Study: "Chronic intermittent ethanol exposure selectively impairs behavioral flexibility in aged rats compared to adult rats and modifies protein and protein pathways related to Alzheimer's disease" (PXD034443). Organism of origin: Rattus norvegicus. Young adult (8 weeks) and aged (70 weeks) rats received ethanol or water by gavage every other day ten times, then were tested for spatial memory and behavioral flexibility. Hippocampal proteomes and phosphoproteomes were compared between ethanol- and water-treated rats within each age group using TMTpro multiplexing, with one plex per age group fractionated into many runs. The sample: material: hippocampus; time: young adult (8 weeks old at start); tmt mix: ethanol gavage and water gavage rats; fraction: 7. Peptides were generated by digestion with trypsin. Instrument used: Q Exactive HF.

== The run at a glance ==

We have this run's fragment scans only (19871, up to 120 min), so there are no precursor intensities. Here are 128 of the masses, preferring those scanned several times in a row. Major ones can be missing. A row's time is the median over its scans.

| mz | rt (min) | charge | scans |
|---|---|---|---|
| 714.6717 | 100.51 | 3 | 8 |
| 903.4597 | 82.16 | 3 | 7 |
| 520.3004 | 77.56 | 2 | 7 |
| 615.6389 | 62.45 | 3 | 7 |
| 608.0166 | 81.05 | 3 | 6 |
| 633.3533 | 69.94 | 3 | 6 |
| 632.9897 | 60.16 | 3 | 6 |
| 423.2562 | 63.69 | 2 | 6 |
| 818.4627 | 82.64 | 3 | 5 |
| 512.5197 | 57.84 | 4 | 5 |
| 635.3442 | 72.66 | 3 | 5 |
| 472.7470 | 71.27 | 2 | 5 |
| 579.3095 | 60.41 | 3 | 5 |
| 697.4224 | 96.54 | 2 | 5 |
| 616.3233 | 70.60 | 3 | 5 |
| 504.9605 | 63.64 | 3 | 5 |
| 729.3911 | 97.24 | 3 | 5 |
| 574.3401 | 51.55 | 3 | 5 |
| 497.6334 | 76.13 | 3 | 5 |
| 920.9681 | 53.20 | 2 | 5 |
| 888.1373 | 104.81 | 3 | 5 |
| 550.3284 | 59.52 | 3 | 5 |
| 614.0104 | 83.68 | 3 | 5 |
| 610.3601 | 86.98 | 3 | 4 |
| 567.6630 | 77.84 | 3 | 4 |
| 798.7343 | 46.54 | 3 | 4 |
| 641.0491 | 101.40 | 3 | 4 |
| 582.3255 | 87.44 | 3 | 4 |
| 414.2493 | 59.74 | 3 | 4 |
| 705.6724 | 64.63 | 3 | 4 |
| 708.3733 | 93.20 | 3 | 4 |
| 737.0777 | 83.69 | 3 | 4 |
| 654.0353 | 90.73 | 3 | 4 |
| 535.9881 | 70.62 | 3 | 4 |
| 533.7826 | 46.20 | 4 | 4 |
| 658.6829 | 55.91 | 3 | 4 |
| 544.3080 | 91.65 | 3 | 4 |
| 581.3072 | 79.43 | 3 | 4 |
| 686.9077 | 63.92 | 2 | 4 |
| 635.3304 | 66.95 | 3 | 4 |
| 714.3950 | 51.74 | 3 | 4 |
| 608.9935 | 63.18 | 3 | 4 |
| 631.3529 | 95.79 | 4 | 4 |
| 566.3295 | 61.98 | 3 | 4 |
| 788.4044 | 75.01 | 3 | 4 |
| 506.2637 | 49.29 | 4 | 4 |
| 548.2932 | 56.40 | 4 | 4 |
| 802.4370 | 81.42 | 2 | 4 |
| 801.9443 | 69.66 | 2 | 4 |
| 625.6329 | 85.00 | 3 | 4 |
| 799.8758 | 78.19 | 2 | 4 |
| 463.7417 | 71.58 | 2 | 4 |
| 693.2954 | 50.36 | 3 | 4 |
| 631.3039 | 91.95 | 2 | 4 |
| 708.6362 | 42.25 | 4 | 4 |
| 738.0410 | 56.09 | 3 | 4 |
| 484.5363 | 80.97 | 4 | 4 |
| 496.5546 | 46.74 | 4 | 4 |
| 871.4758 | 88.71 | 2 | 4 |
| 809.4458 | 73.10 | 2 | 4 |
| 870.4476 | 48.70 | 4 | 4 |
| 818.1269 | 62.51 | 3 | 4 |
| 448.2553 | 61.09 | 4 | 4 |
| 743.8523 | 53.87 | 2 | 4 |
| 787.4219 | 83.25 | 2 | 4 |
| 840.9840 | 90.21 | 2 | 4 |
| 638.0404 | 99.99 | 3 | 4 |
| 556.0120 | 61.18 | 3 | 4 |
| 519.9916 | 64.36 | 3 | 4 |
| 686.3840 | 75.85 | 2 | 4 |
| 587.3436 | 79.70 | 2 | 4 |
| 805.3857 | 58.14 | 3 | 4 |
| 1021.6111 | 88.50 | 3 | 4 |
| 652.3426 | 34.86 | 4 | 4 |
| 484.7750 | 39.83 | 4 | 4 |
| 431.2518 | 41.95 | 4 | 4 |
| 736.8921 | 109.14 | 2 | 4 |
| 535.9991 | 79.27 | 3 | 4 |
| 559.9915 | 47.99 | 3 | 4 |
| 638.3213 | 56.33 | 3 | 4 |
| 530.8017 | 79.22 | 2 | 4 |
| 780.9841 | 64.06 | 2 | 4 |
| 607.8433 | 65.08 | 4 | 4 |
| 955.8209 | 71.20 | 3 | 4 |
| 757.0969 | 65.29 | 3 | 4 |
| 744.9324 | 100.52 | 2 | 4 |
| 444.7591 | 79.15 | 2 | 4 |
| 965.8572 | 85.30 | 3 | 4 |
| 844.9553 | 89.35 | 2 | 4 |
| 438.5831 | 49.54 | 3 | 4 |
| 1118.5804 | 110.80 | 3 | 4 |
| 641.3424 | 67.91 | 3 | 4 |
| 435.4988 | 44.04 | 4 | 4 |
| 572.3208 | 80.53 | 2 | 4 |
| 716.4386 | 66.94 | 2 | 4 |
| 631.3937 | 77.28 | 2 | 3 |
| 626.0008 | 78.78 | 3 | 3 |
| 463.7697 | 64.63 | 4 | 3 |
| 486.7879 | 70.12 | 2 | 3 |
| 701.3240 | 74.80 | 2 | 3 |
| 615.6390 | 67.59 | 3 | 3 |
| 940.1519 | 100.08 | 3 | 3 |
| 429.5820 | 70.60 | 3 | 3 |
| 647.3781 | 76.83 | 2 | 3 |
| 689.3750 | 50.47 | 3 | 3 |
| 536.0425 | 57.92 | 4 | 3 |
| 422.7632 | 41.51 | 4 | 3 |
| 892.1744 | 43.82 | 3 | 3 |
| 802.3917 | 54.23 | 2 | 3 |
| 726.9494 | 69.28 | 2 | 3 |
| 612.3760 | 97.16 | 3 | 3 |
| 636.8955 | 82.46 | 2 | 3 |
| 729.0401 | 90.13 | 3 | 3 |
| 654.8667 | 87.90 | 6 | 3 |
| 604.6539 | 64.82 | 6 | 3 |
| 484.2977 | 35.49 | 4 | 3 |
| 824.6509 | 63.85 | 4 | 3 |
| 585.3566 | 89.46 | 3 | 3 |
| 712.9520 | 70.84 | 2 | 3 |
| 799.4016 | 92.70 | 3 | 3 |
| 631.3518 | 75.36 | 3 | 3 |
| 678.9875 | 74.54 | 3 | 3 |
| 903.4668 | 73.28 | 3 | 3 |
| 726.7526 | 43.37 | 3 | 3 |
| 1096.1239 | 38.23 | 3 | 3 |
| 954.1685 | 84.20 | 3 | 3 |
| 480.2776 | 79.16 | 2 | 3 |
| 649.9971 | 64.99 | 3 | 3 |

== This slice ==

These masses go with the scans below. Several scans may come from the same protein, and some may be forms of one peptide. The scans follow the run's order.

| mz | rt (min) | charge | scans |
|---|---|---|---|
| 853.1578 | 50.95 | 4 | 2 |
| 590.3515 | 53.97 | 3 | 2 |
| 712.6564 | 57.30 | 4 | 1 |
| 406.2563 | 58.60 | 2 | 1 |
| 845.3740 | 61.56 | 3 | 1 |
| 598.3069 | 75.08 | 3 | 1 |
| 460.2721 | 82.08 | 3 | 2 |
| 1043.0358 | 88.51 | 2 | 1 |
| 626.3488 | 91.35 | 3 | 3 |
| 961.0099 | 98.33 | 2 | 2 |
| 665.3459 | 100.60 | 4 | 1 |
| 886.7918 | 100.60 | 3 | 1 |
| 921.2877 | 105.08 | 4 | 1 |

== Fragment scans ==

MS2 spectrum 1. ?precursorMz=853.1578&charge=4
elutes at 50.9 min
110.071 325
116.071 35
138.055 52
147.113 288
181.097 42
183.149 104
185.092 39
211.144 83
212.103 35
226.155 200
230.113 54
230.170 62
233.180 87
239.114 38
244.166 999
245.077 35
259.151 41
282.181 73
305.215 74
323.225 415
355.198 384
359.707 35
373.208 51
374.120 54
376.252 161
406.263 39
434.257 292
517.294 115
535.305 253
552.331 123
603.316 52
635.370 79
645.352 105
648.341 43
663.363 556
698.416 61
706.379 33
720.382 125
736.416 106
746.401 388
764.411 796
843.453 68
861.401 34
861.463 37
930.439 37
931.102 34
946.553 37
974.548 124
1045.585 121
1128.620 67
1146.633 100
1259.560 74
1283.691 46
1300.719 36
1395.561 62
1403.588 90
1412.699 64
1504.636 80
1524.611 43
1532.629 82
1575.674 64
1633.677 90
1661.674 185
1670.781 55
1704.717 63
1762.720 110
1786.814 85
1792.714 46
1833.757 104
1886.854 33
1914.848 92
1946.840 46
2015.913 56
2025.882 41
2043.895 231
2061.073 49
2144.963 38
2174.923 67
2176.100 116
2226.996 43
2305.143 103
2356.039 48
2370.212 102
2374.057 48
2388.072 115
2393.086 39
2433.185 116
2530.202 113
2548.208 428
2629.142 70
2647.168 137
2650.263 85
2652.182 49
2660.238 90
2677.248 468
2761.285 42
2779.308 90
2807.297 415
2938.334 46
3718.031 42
Ion assignments:
ion	m/z
immonium H	110.071
int PLA	282.181
cleaved tag	305.215
int EED	374.120
a1	406.263
b1	434.257
b2-H2O	517.294
b2	535.305
a3	635.370
b3-H2O	645.352
b3	663.363
b10^2	706.379
a4	736.416
b4-H2O	746.401
b4	764.411
b5-H2O	843.453
b5	861.463
a6	946.553
b6	974.548
b7	1045.585
b8-H2O	1128.620
b8	1146.633
b9	1283.691
b17-H2O	2226.996
b18-H2O	2356.039
b18	2374.057
Match: (+304.21)-ETQTPLATHQSEEDEEDEEMVEPK(+304.21)
Confidence: 90%
Other possibilities: nothing close
From: Cytoplasmic dynein 1 intermediate chain 1 (Dync1i1, Q63100)

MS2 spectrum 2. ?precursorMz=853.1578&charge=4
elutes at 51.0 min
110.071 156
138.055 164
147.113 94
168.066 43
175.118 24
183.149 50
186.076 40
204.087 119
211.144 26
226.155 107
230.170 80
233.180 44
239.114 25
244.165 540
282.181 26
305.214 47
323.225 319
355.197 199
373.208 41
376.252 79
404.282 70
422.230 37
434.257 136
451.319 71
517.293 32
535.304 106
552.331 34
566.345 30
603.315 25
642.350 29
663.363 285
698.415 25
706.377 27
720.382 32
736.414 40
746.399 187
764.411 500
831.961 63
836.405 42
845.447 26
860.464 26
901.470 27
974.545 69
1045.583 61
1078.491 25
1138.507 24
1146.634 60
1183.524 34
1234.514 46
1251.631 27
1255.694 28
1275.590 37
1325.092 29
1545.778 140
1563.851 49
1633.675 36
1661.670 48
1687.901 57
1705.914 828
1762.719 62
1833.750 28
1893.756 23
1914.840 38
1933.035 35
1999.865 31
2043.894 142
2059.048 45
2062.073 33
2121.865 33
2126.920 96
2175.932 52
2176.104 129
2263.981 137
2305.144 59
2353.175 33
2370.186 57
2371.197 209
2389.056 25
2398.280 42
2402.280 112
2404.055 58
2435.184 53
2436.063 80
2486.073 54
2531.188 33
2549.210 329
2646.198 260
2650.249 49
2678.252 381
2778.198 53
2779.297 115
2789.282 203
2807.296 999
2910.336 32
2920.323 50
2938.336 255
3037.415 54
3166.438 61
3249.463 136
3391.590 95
Same precursor as scan 1 and at about the same time. The peaks in common include that scan's b1, b2, b3, b4, b6, b7, b8 and b10^2.
Ion assignments:
ion	m/z
immonium H	110.071
int PLA	282.181
cleaved tag	305.214
b1	434.257
y1	451.319
b2-H2O	517.293
b2	535.304
b9^2	642.350
b3	663.363
b10^2	706.377
a4	736.414
b4-H2O	746.399
b4	764.411
b6	974.545
b7	1045.583
b8	1146.634
y15	2126.920
y16	2263.981
y18	2436.063
b19-NH3	2486.073
y20	2646.198
Match: (+304.21)-ETQTPLATHQSEEDEEDEEMVEPK(+304.21)
Confidence: 90%
Other possibilities: nothing close
From: Cytoplasmic dynein 1 intermediate chain 1 (Dync1i1, Q63100)

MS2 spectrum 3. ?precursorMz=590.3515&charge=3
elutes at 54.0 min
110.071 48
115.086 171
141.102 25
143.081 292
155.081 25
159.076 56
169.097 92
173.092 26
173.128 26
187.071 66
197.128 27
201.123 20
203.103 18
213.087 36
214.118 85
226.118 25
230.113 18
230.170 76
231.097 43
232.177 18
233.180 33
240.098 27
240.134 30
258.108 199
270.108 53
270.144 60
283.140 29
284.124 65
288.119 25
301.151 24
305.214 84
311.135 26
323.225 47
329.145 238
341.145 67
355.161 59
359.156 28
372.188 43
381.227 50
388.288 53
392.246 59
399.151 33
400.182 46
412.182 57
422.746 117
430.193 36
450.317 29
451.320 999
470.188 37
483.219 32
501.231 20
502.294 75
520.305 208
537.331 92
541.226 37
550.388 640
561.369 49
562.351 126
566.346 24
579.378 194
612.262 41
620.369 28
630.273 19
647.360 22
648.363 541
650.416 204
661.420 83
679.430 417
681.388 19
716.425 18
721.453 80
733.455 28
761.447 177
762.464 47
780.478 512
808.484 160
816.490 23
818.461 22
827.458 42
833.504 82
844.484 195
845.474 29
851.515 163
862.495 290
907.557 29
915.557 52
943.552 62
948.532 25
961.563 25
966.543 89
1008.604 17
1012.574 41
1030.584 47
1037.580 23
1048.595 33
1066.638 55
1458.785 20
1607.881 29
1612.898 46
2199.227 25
Ion assignments:
ion	m/z
int SAA	230.113
cleaved tag	305.214
b1	392.246
y1	451.320
b2-H2O	502.294
b2	520.305
y2-H2O	561.369
y2-NH3	562.351
y2	579.378
a3	620.369
b3	648.363
y3	650.416
y4	721.453
a4	733.455
b4	761.447
y5	808.484
b5-H2O	844.484
b5-NH3	845.474
b5	862.495
y6	907.557
b6-H2O	943.552
b6	961.563
y7	1008.604
b7-H2O	1030.584
b7	1048.595
Match: (+304.21)-SQQLTVSAAQK(+304.21)
Confidence: 99%
Other possibilities: nothing close
From: Ras/Rap GTPase-activating protein SynGAP (Syngap1, Q9QUH6)

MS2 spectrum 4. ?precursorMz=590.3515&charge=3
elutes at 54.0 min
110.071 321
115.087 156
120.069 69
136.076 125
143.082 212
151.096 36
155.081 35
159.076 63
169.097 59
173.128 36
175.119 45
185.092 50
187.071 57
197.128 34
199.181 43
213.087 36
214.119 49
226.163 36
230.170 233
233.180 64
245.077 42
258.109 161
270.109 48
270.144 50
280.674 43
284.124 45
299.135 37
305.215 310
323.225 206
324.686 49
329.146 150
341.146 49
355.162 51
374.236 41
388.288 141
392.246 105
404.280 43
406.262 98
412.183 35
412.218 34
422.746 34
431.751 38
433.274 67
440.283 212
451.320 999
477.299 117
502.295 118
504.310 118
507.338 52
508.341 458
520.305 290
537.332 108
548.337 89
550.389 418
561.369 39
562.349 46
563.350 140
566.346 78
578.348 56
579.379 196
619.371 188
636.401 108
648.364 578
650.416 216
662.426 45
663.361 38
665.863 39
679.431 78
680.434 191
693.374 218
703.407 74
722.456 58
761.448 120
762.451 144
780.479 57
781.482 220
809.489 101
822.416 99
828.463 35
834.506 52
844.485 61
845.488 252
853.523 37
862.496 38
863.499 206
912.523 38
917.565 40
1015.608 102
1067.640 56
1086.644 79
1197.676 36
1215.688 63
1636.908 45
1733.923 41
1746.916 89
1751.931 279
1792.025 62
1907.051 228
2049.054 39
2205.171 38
The same precursor as scan 3 and at about the same time. Recurring here: that scan's b1, b2, b3, b4, b5, y1, y2 and y3.
Ion assignments:
ion	m/z
y1^2	226.163
cleaved tag	305.215
b1	392.246
y1	451.320
b2-H2O	502.295
b2	520.305
y2-H2O	561.369
y2-NH3	562.349
y2	579.379
b3	648.364
y3	650.416
b4	761.448
a5	834.506
b5-H2O	844.485
b5	862.496
Match: (+304.21)-SQQLTVSAAQK(+304.21)
Confidence: 99%
Other possibilities: nothing close
From: Ras/Rap GTPase-activating protein SynGAP (Syngap1, Q9QUH6)

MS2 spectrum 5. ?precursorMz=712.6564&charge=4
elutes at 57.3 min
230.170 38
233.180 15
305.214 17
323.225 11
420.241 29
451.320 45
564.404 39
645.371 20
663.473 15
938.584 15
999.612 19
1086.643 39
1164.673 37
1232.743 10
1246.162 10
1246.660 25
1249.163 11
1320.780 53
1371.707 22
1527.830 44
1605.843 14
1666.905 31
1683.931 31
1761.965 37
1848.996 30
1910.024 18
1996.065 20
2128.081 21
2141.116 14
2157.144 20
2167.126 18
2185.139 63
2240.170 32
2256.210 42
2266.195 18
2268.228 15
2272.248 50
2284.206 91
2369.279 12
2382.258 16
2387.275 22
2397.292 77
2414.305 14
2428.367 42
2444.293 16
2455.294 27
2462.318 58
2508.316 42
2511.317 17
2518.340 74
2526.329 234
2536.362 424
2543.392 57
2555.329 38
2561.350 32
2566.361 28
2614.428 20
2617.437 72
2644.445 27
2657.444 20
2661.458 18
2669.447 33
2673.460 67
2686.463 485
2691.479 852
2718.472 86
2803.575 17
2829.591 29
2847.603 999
Ion assignments:
ion	m/z
cleaved tag	305.214
b1	420.241
y1	451.320
y2	564.404
y3	663.473
y6	938.584
b3	999.612
b4	1086.643
y8	1164.673
y9	1320.780
b8	1527.830
b9-NH3	1666.905
b9	1683.931
y13	1761.965
y14	1848.996
b11	1910.024
y15	1996.065
a14	2157.144
b14-H2O	2167.126
b14	2185.139
a15	2256.210
b15-H2O	2266.195
b15	2284.206
b16	2397.292
y16	2428.367
p	2847.603
Match: (+304.21)-DK(+304.21)FSPTQDRPESSTVLK(+304.21)
Confidence: 99%
Other possibilities: nothing close
From: Serine/arginine repetitive matrix 2 (Srrm2, A0A8I6A2Y2)

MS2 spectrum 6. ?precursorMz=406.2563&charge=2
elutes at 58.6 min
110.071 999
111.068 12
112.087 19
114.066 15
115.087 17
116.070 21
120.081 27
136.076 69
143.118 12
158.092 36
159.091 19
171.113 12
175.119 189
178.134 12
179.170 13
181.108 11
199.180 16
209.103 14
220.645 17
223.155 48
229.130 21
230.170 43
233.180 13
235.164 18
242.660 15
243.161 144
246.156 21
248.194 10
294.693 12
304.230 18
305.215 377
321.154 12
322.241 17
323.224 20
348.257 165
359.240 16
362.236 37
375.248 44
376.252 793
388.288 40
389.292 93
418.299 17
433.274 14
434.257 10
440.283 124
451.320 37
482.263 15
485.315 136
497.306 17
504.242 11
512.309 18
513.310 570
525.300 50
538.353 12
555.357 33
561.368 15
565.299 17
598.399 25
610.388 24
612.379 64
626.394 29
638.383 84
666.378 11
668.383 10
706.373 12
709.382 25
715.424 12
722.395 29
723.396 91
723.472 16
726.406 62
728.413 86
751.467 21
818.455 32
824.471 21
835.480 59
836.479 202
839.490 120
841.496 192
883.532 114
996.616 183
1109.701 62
Ion assignments: none
Match: unassigned

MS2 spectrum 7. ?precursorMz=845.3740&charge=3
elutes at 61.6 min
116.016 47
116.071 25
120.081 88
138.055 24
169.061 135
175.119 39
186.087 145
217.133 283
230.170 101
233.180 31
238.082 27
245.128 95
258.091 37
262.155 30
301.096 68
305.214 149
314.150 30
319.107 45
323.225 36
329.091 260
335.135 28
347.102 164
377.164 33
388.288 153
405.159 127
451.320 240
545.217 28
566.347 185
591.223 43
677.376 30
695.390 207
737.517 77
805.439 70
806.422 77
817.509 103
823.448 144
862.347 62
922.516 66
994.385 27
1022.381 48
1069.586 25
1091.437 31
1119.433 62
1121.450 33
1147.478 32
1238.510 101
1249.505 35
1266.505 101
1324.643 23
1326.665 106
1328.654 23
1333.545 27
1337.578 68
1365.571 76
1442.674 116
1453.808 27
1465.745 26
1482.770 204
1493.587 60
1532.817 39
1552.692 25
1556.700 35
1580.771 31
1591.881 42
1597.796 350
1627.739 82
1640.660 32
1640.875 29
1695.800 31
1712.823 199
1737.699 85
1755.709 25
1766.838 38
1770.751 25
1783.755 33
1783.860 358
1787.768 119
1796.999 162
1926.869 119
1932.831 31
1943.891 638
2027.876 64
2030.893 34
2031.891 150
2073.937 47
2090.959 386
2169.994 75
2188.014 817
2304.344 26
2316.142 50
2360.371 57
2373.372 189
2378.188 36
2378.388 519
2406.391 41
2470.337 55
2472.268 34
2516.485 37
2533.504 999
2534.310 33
Ion assignments:
ion	m/z
immonium F	120.081
b2-H2O	169.061
int PF-CO	217.133
int PF	245.128
int C(+57.02)P	258.091
cleaved tag	305.214
a3	319.107
b3-H2O	329.091
b3	347.102
int C(+57.02)PF	405.159
y1	451.320
y2	566.347
b5	591.223
y3-H2O	677.376
y3	695.390
y4-H2O	805.439
y4-NH3	806.422
y4	823.448
y5	922.516
y6	1069.586
y8	1326.665
y9-NH3	1465.745
y9	1482.770
y10-NH3	1580.771
y10	1597.796
y11-NH3	1695.800
y11	1712.823
y12-NH3	1766.838
y12	1783.860
y13-NH3	1926.869
y13	1943.891
y14-NH3	2073.937
y14	2090.959
y15-H2O	2169.994
y15	2188.014
Match: EGC(+57.02)PFC(+57.02)ADDRPC(+57.02)FVQEDK(+304.21)
Confidence: 99%
Other possibilities: nothing close
From: Metabotropic glycine receptor (Gpr158, D4A6L0)

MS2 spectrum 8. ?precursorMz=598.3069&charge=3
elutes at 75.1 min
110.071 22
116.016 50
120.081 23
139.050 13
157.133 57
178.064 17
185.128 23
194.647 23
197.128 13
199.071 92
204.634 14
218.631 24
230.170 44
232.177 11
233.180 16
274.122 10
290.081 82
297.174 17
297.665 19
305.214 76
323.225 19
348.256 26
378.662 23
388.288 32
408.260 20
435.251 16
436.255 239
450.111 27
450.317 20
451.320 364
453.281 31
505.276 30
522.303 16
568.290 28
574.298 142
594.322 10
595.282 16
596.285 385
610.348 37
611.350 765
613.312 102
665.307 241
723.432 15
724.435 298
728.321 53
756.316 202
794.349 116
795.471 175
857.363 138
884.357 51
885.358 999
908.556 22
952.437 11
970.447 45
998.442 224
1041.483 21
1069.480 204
Ion assignments:
ion	m/z
int LA-CO	157.133
int LA	185.128
int LC(+57.02)	274.122
int C(+57.02)E	290.081
y2-NH3^2	297.665
cleaved tag	305.214
a1	408.260
b1	436.255
int C(+57.02)C(+57.02)E	450.111
y1	451.320
a2	568.290
y2-NH3	594.322
b2	596.285
y2	611.350
y3	724.435
a3	728.321
b3	756.316
y4	795.471
a4	857.363
b4	885.358
y5	908.556
a5	970.447
b5	998.442
a6	1041.483
b6	1069.480
Match: (+304.21)-MC(+57.02)C(+57.02)ELALC(+57.02)K(+304.21)
Confidence: 99%
Other possibilities: nothing close
From: Ras/Rap GTPase-activating protein SynGAP (Syngap1, Q9QUH6)

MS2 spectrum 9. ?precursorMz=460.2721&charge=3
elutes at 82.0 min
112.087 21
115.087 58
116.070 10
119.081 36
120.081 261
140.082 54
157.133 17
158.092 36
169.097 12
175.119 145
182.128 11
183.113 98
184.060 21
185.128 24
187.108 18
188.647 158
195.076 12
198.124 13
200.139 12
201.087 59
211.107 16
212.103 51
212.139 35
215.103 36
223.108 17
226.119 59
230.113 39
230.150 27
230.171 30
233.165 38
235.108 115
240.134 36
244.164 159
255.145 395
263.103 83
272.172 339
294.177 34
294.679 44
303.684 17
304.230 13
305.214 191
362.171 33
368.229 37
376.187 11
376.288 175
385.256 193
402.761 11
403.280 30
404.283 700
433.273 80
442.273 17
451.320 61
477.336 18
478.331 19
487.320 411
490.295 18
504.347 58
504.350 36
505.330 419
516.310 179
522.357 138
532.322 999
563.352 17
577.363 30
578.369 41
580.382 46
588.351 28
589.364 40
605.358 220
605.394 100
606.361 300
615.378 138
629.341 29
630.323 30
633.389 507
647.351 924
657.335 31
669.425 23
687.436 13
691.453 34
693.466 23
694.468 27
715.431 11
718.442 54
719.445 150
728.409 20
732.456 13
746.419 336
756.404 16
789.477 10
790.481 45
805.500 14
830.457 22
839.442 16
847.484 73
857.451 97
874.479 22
Ion assignments:
ion	m/z
immonium R-NH3	112.087
immonium F	120.081
y1-NH3	158.092
y1	175.119
int VD-CO	187.108
int TQ-H2O	212.103
int VD	215.103
int TQ	230.113
int DF-CO	235.108
y2-NH3	255.145
int DF	263.103
y2	272.172
cleaved tag	305.214
int VDF	362.171
y3-NH3	368.229
int DFL	376.187
a1	376.288
y3	385.256
b1	404.283
a2	477.336
b2-H2O	487.320
b2	505.330
y4	532.322
a3	605.394
b3-H2O	615.378
y5-H2O	629.341
y5-NH3	630.323
b3	633.389
y5	647.351
b4-NH3	715.431
y6-H2O	728.409
b4	732.456
y6	746.419
b5-NH3	830.457
b5	847.484
y7-NH3	857.451
y7	874.479
Match: (+304.21)-VTQVDFLPR
Confidence: 99%
Other possibilities: nothing close
From: Cytoplasmic dynein 1 intermediate chain 1 (Dync1i1, Q63100)

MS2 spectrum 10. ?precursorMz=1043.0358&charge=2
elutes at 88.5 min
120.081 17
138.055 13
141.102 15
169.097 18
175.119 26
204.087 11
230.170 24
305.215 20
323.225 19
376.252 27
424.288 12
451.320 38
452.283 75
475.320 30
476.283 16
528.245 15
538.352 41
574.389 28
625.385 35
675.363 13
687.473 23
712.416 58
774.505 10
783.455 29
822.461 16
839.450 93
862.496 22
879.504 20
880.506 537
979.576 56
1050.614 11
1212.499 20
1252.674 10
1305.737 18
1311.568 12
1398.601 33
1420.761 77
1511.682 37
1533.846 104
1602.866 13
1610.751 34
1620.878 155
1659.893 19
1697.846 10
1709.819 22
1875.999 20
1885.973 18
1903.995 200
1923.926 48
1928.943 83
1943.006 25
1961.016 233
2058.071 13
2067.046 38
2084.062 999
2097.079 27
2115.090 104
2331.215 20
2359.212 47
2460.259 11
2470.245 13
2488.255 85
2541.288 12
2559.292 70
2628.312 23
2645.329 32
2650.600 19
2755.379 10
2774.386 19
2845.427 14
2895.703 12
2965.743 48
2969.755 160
Ion assignments:
ion	m/z
y1	175.119
cleaved tag	305.215
b1	376.252
b2	475.320
b3	574.389
b4	687.473
b5	774.505
y10	1212.499
y11	1311.568
y12	1398.601
y13	1511.682
y14	1610.751
y15	1709.819
Match: (+304.21)-AVVLSVC(+57.02)SQMLSESDR
Confidence: 90%
Other possibilities: nothing close
From: Regulator of MON1-CCZ1 complex (Rmc1, Q5PPI8)

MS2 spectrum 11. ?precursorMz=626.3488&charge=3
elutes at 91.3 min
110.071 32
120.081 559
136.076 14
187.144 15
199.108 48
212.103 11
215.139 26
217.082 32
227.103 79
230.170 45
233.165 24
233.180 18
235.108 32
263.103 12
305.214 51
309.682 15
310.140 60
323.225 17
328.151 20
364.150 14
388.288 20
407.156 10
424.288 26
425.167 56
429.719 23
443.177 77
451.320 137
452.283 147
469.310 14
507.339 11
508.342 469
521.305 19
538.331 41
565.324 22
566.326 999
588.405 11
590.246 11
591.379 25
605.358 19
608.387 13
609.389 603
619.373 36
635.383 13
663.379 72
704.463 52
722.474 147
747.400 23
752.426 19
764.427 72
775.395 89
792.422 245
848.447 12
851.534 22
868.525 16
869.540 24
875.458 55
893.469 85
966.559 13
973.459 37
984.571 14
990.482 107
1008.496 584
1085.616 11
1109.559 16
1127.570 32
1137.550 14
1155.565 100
Ion assignments:
ion	m/z
immonium F	120.081
int LT-CO	187.144
int PE-CO	199.108
int NP	212.103
int LT	215.139
int TD	217.082
int PE	227.103
int DF-CO	235.108
int DF	263.103
cleaved tag	305.214
int PET-H2O	310.140
int PET	328.151
int TDF	364.150
a1	424.288
int PETD	443.177
y1	451.320
b1	452.283
y2	508.342
a2	538.331
b2	566.326
int PETDF	590.246
y3-H2O	591.379
y3	609.389
a3	635.383
b3	663.379
y4-H2O	704.463
y4	722.474
a4	764.427
b4-NH3	775.395
b4	792.422
y5-H2O	851.534
y5	869.540
b5-H2O	875.458
b5	893.469
y6-H2O	966.559
y6	984.571
b6-H2O	990.482
b6	1008.496
y7	1085.616
a7	1127.570
b7-H2O	1137.550
b7	1155.565
Match: (+304.21)-FNPETDFLTGK(+304.21)
Confidence: 99%
Other possibilities: nothing close
From: Aconitate hydratase, mitochondrial (Aco2, Q9ER34)

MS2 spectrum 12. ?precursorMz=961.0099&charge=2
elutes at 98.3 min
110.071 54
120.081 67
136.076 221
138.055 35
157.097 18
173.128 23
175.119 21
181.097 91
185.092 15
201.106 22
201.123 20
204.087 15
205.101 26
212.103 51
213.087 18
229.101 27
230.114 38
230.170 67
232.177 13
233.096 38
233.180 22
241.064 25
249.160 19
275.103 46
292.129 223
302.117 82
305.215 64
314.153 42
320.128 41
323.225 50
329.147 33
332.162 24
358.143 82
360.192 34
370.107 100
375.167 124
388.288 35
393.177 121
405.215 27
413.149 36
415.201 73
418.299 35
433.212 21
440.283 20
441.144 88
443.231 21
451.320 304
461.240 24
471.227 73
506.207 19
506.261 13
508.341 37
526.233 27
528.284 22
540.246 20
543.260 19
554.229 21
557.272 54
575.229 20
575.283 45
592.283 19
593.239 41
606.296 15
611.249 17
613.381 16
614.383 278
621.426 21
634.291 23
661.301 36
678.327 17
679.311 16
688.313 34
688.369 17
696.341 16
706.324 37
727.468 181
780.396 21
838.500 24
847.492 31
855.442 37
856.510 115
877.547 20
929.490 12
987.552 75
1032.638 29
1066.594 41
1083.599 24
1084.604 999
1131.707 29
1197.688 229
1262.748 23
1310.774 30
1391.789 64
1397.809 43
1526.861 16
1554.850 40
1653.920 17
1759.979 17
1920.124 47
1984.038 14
Ion assignments:
ion	m/z
immonium Y	136.076
int SI-CO	173.128
int PM-CO	201.106
int SI	201.123
int TM-CO	205.101
int QT-H2O	212.103
int PM	229.101
int QT	230.114
int TM	233.096
b2-NH3	275.103
b2	292.129
int TMS-H2O	302.117
cleaved tag	305.215
int MSI-H2O	314.153
int TMS	320.128
int MSI	332.162
int PME	358.143
b3-H2O	375.167
b3	393.177
int TMSI	433.212
y1	451.320
int LPME	471.227
b4-H2O	506.207
b5-H2O	593.239
b5	611.249
y2	614.383
int PMELY	634.291
b6-H2O	706.324
y3	727.468
y4-H2O	838.500
y4	856.510
y5	987.552
y6-H2O	1066.594
y6	1084.604
y7	1197.688
y8	1310.774
y9	1397.809
Match: YQTMSILPMELYK(+304.21)
Confidence: 99%
Other possibilities: nothing close
From: Ras/Rap GTPase-activating protein SynGAP (Syngap1, Q9QUH6)

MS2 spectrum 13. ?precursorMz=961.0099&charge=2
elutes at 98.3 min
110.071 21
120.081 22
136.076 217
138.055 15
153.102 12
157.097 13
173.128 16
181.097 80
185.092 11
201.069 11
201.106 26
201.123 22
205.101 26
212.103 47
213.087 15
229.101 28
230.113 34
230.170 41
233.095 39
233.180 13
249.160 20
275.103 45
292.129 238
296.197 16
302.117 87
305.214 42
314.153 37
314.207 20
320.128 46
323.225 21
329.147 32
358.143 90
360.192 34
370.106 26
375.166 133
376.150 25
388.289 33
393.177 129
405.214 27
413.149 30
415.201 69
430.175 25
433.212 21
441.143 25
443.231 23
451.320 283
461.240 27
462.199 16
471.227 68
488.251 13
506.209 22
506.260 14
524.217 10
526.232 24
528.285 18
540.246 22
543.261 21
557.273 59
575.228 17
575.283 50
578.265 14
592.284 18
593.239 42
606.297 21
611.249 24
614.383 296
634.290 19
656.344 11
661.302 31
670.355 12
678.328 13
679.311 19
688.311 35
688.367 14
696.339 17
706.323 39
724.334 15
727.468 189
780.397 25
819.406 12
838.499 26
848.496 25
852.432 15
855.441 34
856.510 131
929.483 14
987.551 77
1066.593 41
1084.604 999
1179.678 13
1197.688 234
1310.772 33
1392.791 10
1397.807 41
Same precursor as scan 12 and at about the same time. The peaks in common include scan 12's y2, y3, y4, y5, y6, y7, y8 and y9.
Ion assignments:
ion	m/z
immonium Y	136.076
int SI-CO	173.128
int PM-CO	201.106
int SI	201.123
int TM-CO	205.101
int QT-H2O	212.103
int PM	229.101
int QT	230.113
int TM	233.095
b2-NH3	275.103
b2	292.129
int SIL-H2O	296.197
int TMS-H2O	302.117
cleaved tag	305.214
int SIL	314.207
int TMS	320.128
int PME	358.143
b3-H2O	375.166
b3-NH3	376.150
b3	393.177
int TMSI	433.212
y1	451.320
int LPME	471.227
b4-H2O	506.209
b4	524.217
b5-H2O	593.239
b5	611.249
y2	614.383
int PMELY	634.290
a6	696.339
b6-H2O	706.323
b6	724.334
y3	727.468
b7-H2O	819.406
y4-H2O	838.499
y4	856.510
y5	987.551
y6-H2O	1066.593
y6	1084.604
y7-H2O	1179.678
y7	1197.688
y8	1310.772
y9	1397.807
Match: YQTMSILPMELYK(+304.21)
Confidence: 99%
Other possibilities: nothing close
From: Ras/Rap GTPase-activating protein SynGAP (Syngap1, Q9QUH6)

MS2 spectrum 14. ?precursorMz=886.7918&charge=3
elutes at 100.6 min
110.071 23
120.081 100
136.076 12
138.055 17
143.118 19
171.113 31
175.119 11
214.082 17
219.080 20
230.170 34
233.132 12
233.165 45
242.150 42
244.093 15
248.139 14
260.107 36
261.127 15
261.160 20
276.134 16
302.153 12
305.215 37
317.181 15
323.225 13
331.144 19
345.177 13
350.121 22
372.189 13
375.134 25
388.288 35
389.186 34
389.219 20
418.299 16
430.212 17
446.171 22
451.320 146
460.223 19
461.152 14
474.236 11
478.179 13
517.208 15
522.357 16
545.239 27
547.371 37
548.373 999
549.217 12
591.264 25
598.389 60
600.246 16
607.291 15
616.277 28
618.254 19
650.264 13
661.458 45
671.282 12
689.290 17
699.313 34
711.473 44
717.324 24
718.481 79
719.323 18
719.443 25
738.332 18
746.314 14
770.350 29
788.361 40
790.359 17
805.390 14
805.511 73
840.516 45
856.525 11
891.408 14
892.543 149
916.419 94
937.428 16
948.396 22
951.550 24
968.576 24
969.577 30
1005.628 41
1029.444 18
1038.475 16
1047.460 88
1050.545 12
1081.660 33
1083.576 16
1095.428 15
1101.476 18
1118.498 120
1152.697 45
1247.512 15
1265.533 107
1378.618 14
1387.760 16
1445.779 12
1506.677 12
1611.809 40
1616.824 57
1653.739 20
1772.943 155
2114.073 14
Ion assignments:
ion	m/z
immonium F	120.081
a2	143.118
b2	171.113
int AM(+15.99)	219.080
int M(+15.99)L-CO	233.132
int FI-CO	233.165
int LQ	242.150
int QD	244.093
int QF-CO	248.139
int MQ	260.107
int M(+15.99)L	261.127
int FI	261.160
int QF	276.134
b3	302.153
cleaved tag	305.215
int AMQ	331.144
int ISSG	345.177
int MAM(+15.99)	350.121
int ATAQ	372.189
int MQD	375.134
int M(+15.99)LQ	389.186
int LQF	389.219
b4	430.212
int AMQD	446.171
y1	451.320
int AM(+15.99)LQ	460.223
int QMAM(+15.99)	478.179
b5	545.239
y2	548.373
b6	616.277
y3	661.458
b7-H2O	699.313
b7	717.324
y4	718.481
b8-H2O	770.350
b8	788.361
y5	805.511
y6	892.543
b9	916.419
y7	1005.628
b10-H2O	1029.444
b10	1047.460
b11-NH3	1101.476
b11	1118.498
y8	1152.697
b12-H2O	1247.512
b12	1265.533
b13	1378.618
b14	1506.677
b15	1653.739
Match: VAMQDATAQMAM(+15.99)LQFISSGLPK(+304.21)
Confidence: 99%
Other possibilities: nothing close
From: Aconitate hydratase, mitochondrial (Aco2, Q9ER34)

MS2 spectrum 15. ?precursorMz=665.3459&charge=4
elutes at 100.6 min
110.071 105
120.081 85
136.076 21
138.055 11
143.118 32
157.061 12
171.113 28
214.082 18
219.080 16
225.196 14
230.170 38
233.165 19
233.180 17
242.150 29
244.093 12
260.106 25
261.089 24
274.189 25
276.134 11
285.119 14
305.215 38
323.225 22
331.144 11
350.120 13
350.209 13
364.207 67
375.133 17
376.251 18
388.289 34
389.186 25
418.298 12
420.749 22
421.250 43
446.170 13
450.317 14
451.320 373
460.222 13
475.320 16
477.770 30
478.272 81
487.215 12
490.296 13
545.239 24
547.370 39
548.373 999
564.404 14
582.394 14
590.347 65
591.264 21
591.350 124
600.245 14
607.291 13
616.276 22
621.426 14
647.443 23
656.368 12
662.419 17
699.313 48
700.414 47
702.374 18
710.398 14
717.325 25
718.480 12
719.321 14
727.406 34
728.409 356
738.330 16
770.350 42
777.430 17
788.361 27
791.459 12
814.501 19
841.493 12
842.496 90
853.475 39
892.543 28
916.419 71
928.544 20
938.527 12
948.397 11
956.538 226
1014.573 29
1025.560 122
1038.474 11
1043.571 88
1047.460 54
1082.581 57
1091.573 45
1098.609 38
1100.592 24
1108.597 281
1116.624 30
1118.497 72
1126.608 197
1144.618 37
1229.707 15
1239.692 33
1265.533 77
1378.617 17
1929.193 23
The same neutral mass as scan 14, in a different charge state and at about the same time. Recurring here: scan 14's b10, b11, b12, b13, y1, y2, y4 and y6.
Ion assignments:
ion	m/z
immonium F	120.081
a2	143.118
b2	171.113
cleaved tag	305.215
int AMQ	331.144
int MAM(+15.99)	350.120
int MQD	375.133
int M(+15.99)LQ	389.186
int AMQD	446.170
y1	451.320
int AM(+15.99)LQ	460.222
b5	545.239
y2	548.373
b6	616.276
b7-H2O	699.313
b7	717.325
y4	718.480
b8-H2O	770.350
b8	788.361
y6	892.543
b9	916.419
b10	1047.460
b11	1118.497
b12	1265.533
b13	1378.617
Match: VAMQDATAQMAM(+15.99)LQFISSGLPK(+304.21)
Confidence: 99%
Other possibilities: nothing close
From: Aconitate hydratase, mitochondrial (Aco2, Q9ER34)

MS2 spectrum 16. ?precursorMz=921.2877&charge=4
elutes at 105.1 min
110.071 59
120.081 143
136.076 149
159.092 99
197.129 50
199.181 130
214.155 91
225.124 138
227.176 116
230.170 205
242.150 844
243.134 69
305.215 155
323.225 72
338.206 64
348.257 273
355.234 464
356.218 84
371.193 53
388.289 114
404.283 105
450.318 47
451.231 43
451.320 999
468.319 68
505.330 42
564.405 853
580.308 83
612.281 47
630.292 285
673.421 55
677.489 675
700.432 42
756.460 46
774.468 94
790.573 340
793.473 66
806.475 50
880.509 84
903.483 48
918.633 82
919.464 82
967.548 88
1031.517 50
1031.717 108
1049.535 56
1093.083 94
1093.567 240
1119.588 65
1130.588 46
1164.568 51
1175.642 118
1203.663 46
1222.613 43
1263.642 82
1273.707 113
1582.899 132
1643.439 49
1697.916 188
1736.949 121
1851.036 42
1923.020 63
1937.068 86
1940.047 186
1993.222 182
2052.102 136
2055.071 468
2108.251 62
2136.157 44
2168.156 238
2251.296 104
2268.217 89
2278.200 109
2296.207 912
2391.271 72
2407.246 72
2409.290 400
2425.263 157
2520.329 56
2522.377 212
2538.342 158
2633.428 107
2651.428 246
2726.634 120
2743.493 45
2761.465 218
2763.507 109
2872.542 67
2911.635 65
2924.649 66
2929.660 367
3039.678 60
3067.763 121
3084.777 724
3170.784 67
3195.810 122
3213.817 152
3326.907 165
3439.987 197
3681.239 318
Ion assignments:
ion	m/z
immonium F	120.081
immonium W	159.092
a2	214.155
b2-NH3	225.124
b2	242.150
cleaved tag	305.215
b3-NH3	338.206
b3	355.234
int LLE	356.218
y1	451.320
b4	468.319
y2	564.405
y3	677.489
y4	790.573
y5	918.633
y6	1031.717
int PFDK(+304.21)WD	1093.567
y12	1993.222
y13	2108.251
b17-H2O	2633.428
b17	2651.428
y15	2726.634
y18-H2O	3067.763
b22-H2O	3213.817
Match: LQLLEPFDK(+304.21)WDGK(+304.21)DLEDLQILIK(+304.21)
Confidence: 99%
Other possibilities: nothing close
From: Aconitate hydratase, mitochondrial (Aco2, Q9ER34)

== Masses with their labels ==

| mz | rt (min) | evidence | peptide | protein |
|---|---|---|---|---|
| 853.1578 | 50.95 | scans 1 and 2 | (+304.21)-ETQTPLATHQSEEDEEDEEMVEPK(+304.21) | Dync1i1 |
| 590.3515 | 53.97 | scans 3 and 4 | (+304.21)-SQQLTVSAAQK(+304.21) | Syngap1 |
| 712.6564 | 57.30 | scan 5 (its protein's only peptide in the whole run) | (+304.21)-DK(+304.21)FSPTQDRPESSTVLK(+304.21) | Srrm2 (rests on one peptide) |
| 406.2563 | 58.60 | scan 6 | not assigned | - |
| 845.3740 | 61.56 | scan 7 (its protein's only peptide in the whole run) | EGC(+57.02)PFC(+57.02)ADDRPC(+57.02)FVQEDK(+304.21) | Gpr158 (rests on one peptide) |
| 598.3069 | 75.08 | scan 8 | (+304.21)-MC(+57.02)C(+57.02)ELALC(+57.02)K(+304.21) | Syngap1 |
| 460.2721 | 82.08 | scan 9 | (+304.21)-VTQVDFLPR | Dync1i1 |
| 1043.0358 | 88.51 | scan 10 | (+304.21)-AVVLSVC(+57.02)SQMLSESDR | Rmc1 |
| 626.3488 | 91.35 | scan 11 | (+304.21)-FNPETDFLTGK(+304.21) | Aco2 |
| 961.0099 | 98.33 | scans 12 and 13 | YQTMSILPMELYK(+304.21) | Syngap1 |
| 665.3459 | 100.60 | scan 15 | VAMQDATAQMAM(+15.99)LQFISSGLPK(+304.21) | Aco2 |
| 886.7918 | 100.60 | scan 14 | VAMQDATAQMAM(+15.99)LQFISSGLPK(+304.21) | Aco2 |
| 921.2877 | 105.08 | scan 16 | LQLLEPFDK(+304.21)WDGK(+304.21)DLEDLQILIK(+304.21) | Aco2 |

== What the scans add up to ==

- Scans 1, 2 and 9: 2 peptides of Cytoplasmic dynein 1 intermediate chain 1 (Dync1i1, Q63100). These scans cover residues 151-159 and 167-190 of its 643 residues.
- Scans 3, 4, 8, 12 and 13: 3 peptides of Ras/Rap GTPase-activating protein SynGAP (Syngap1, Q9QUH6). These scans cover residues 406-418, 545-553 and 1073-1083 of its 1308 residues.
- Scans 11, 14, 15 and 16: 3 peptides of Aconitate hydratase, mitochondrial (Aco2, Q9ER34). These scans cover residues 96-117, 507-517 and 565-587 of its 780 residues.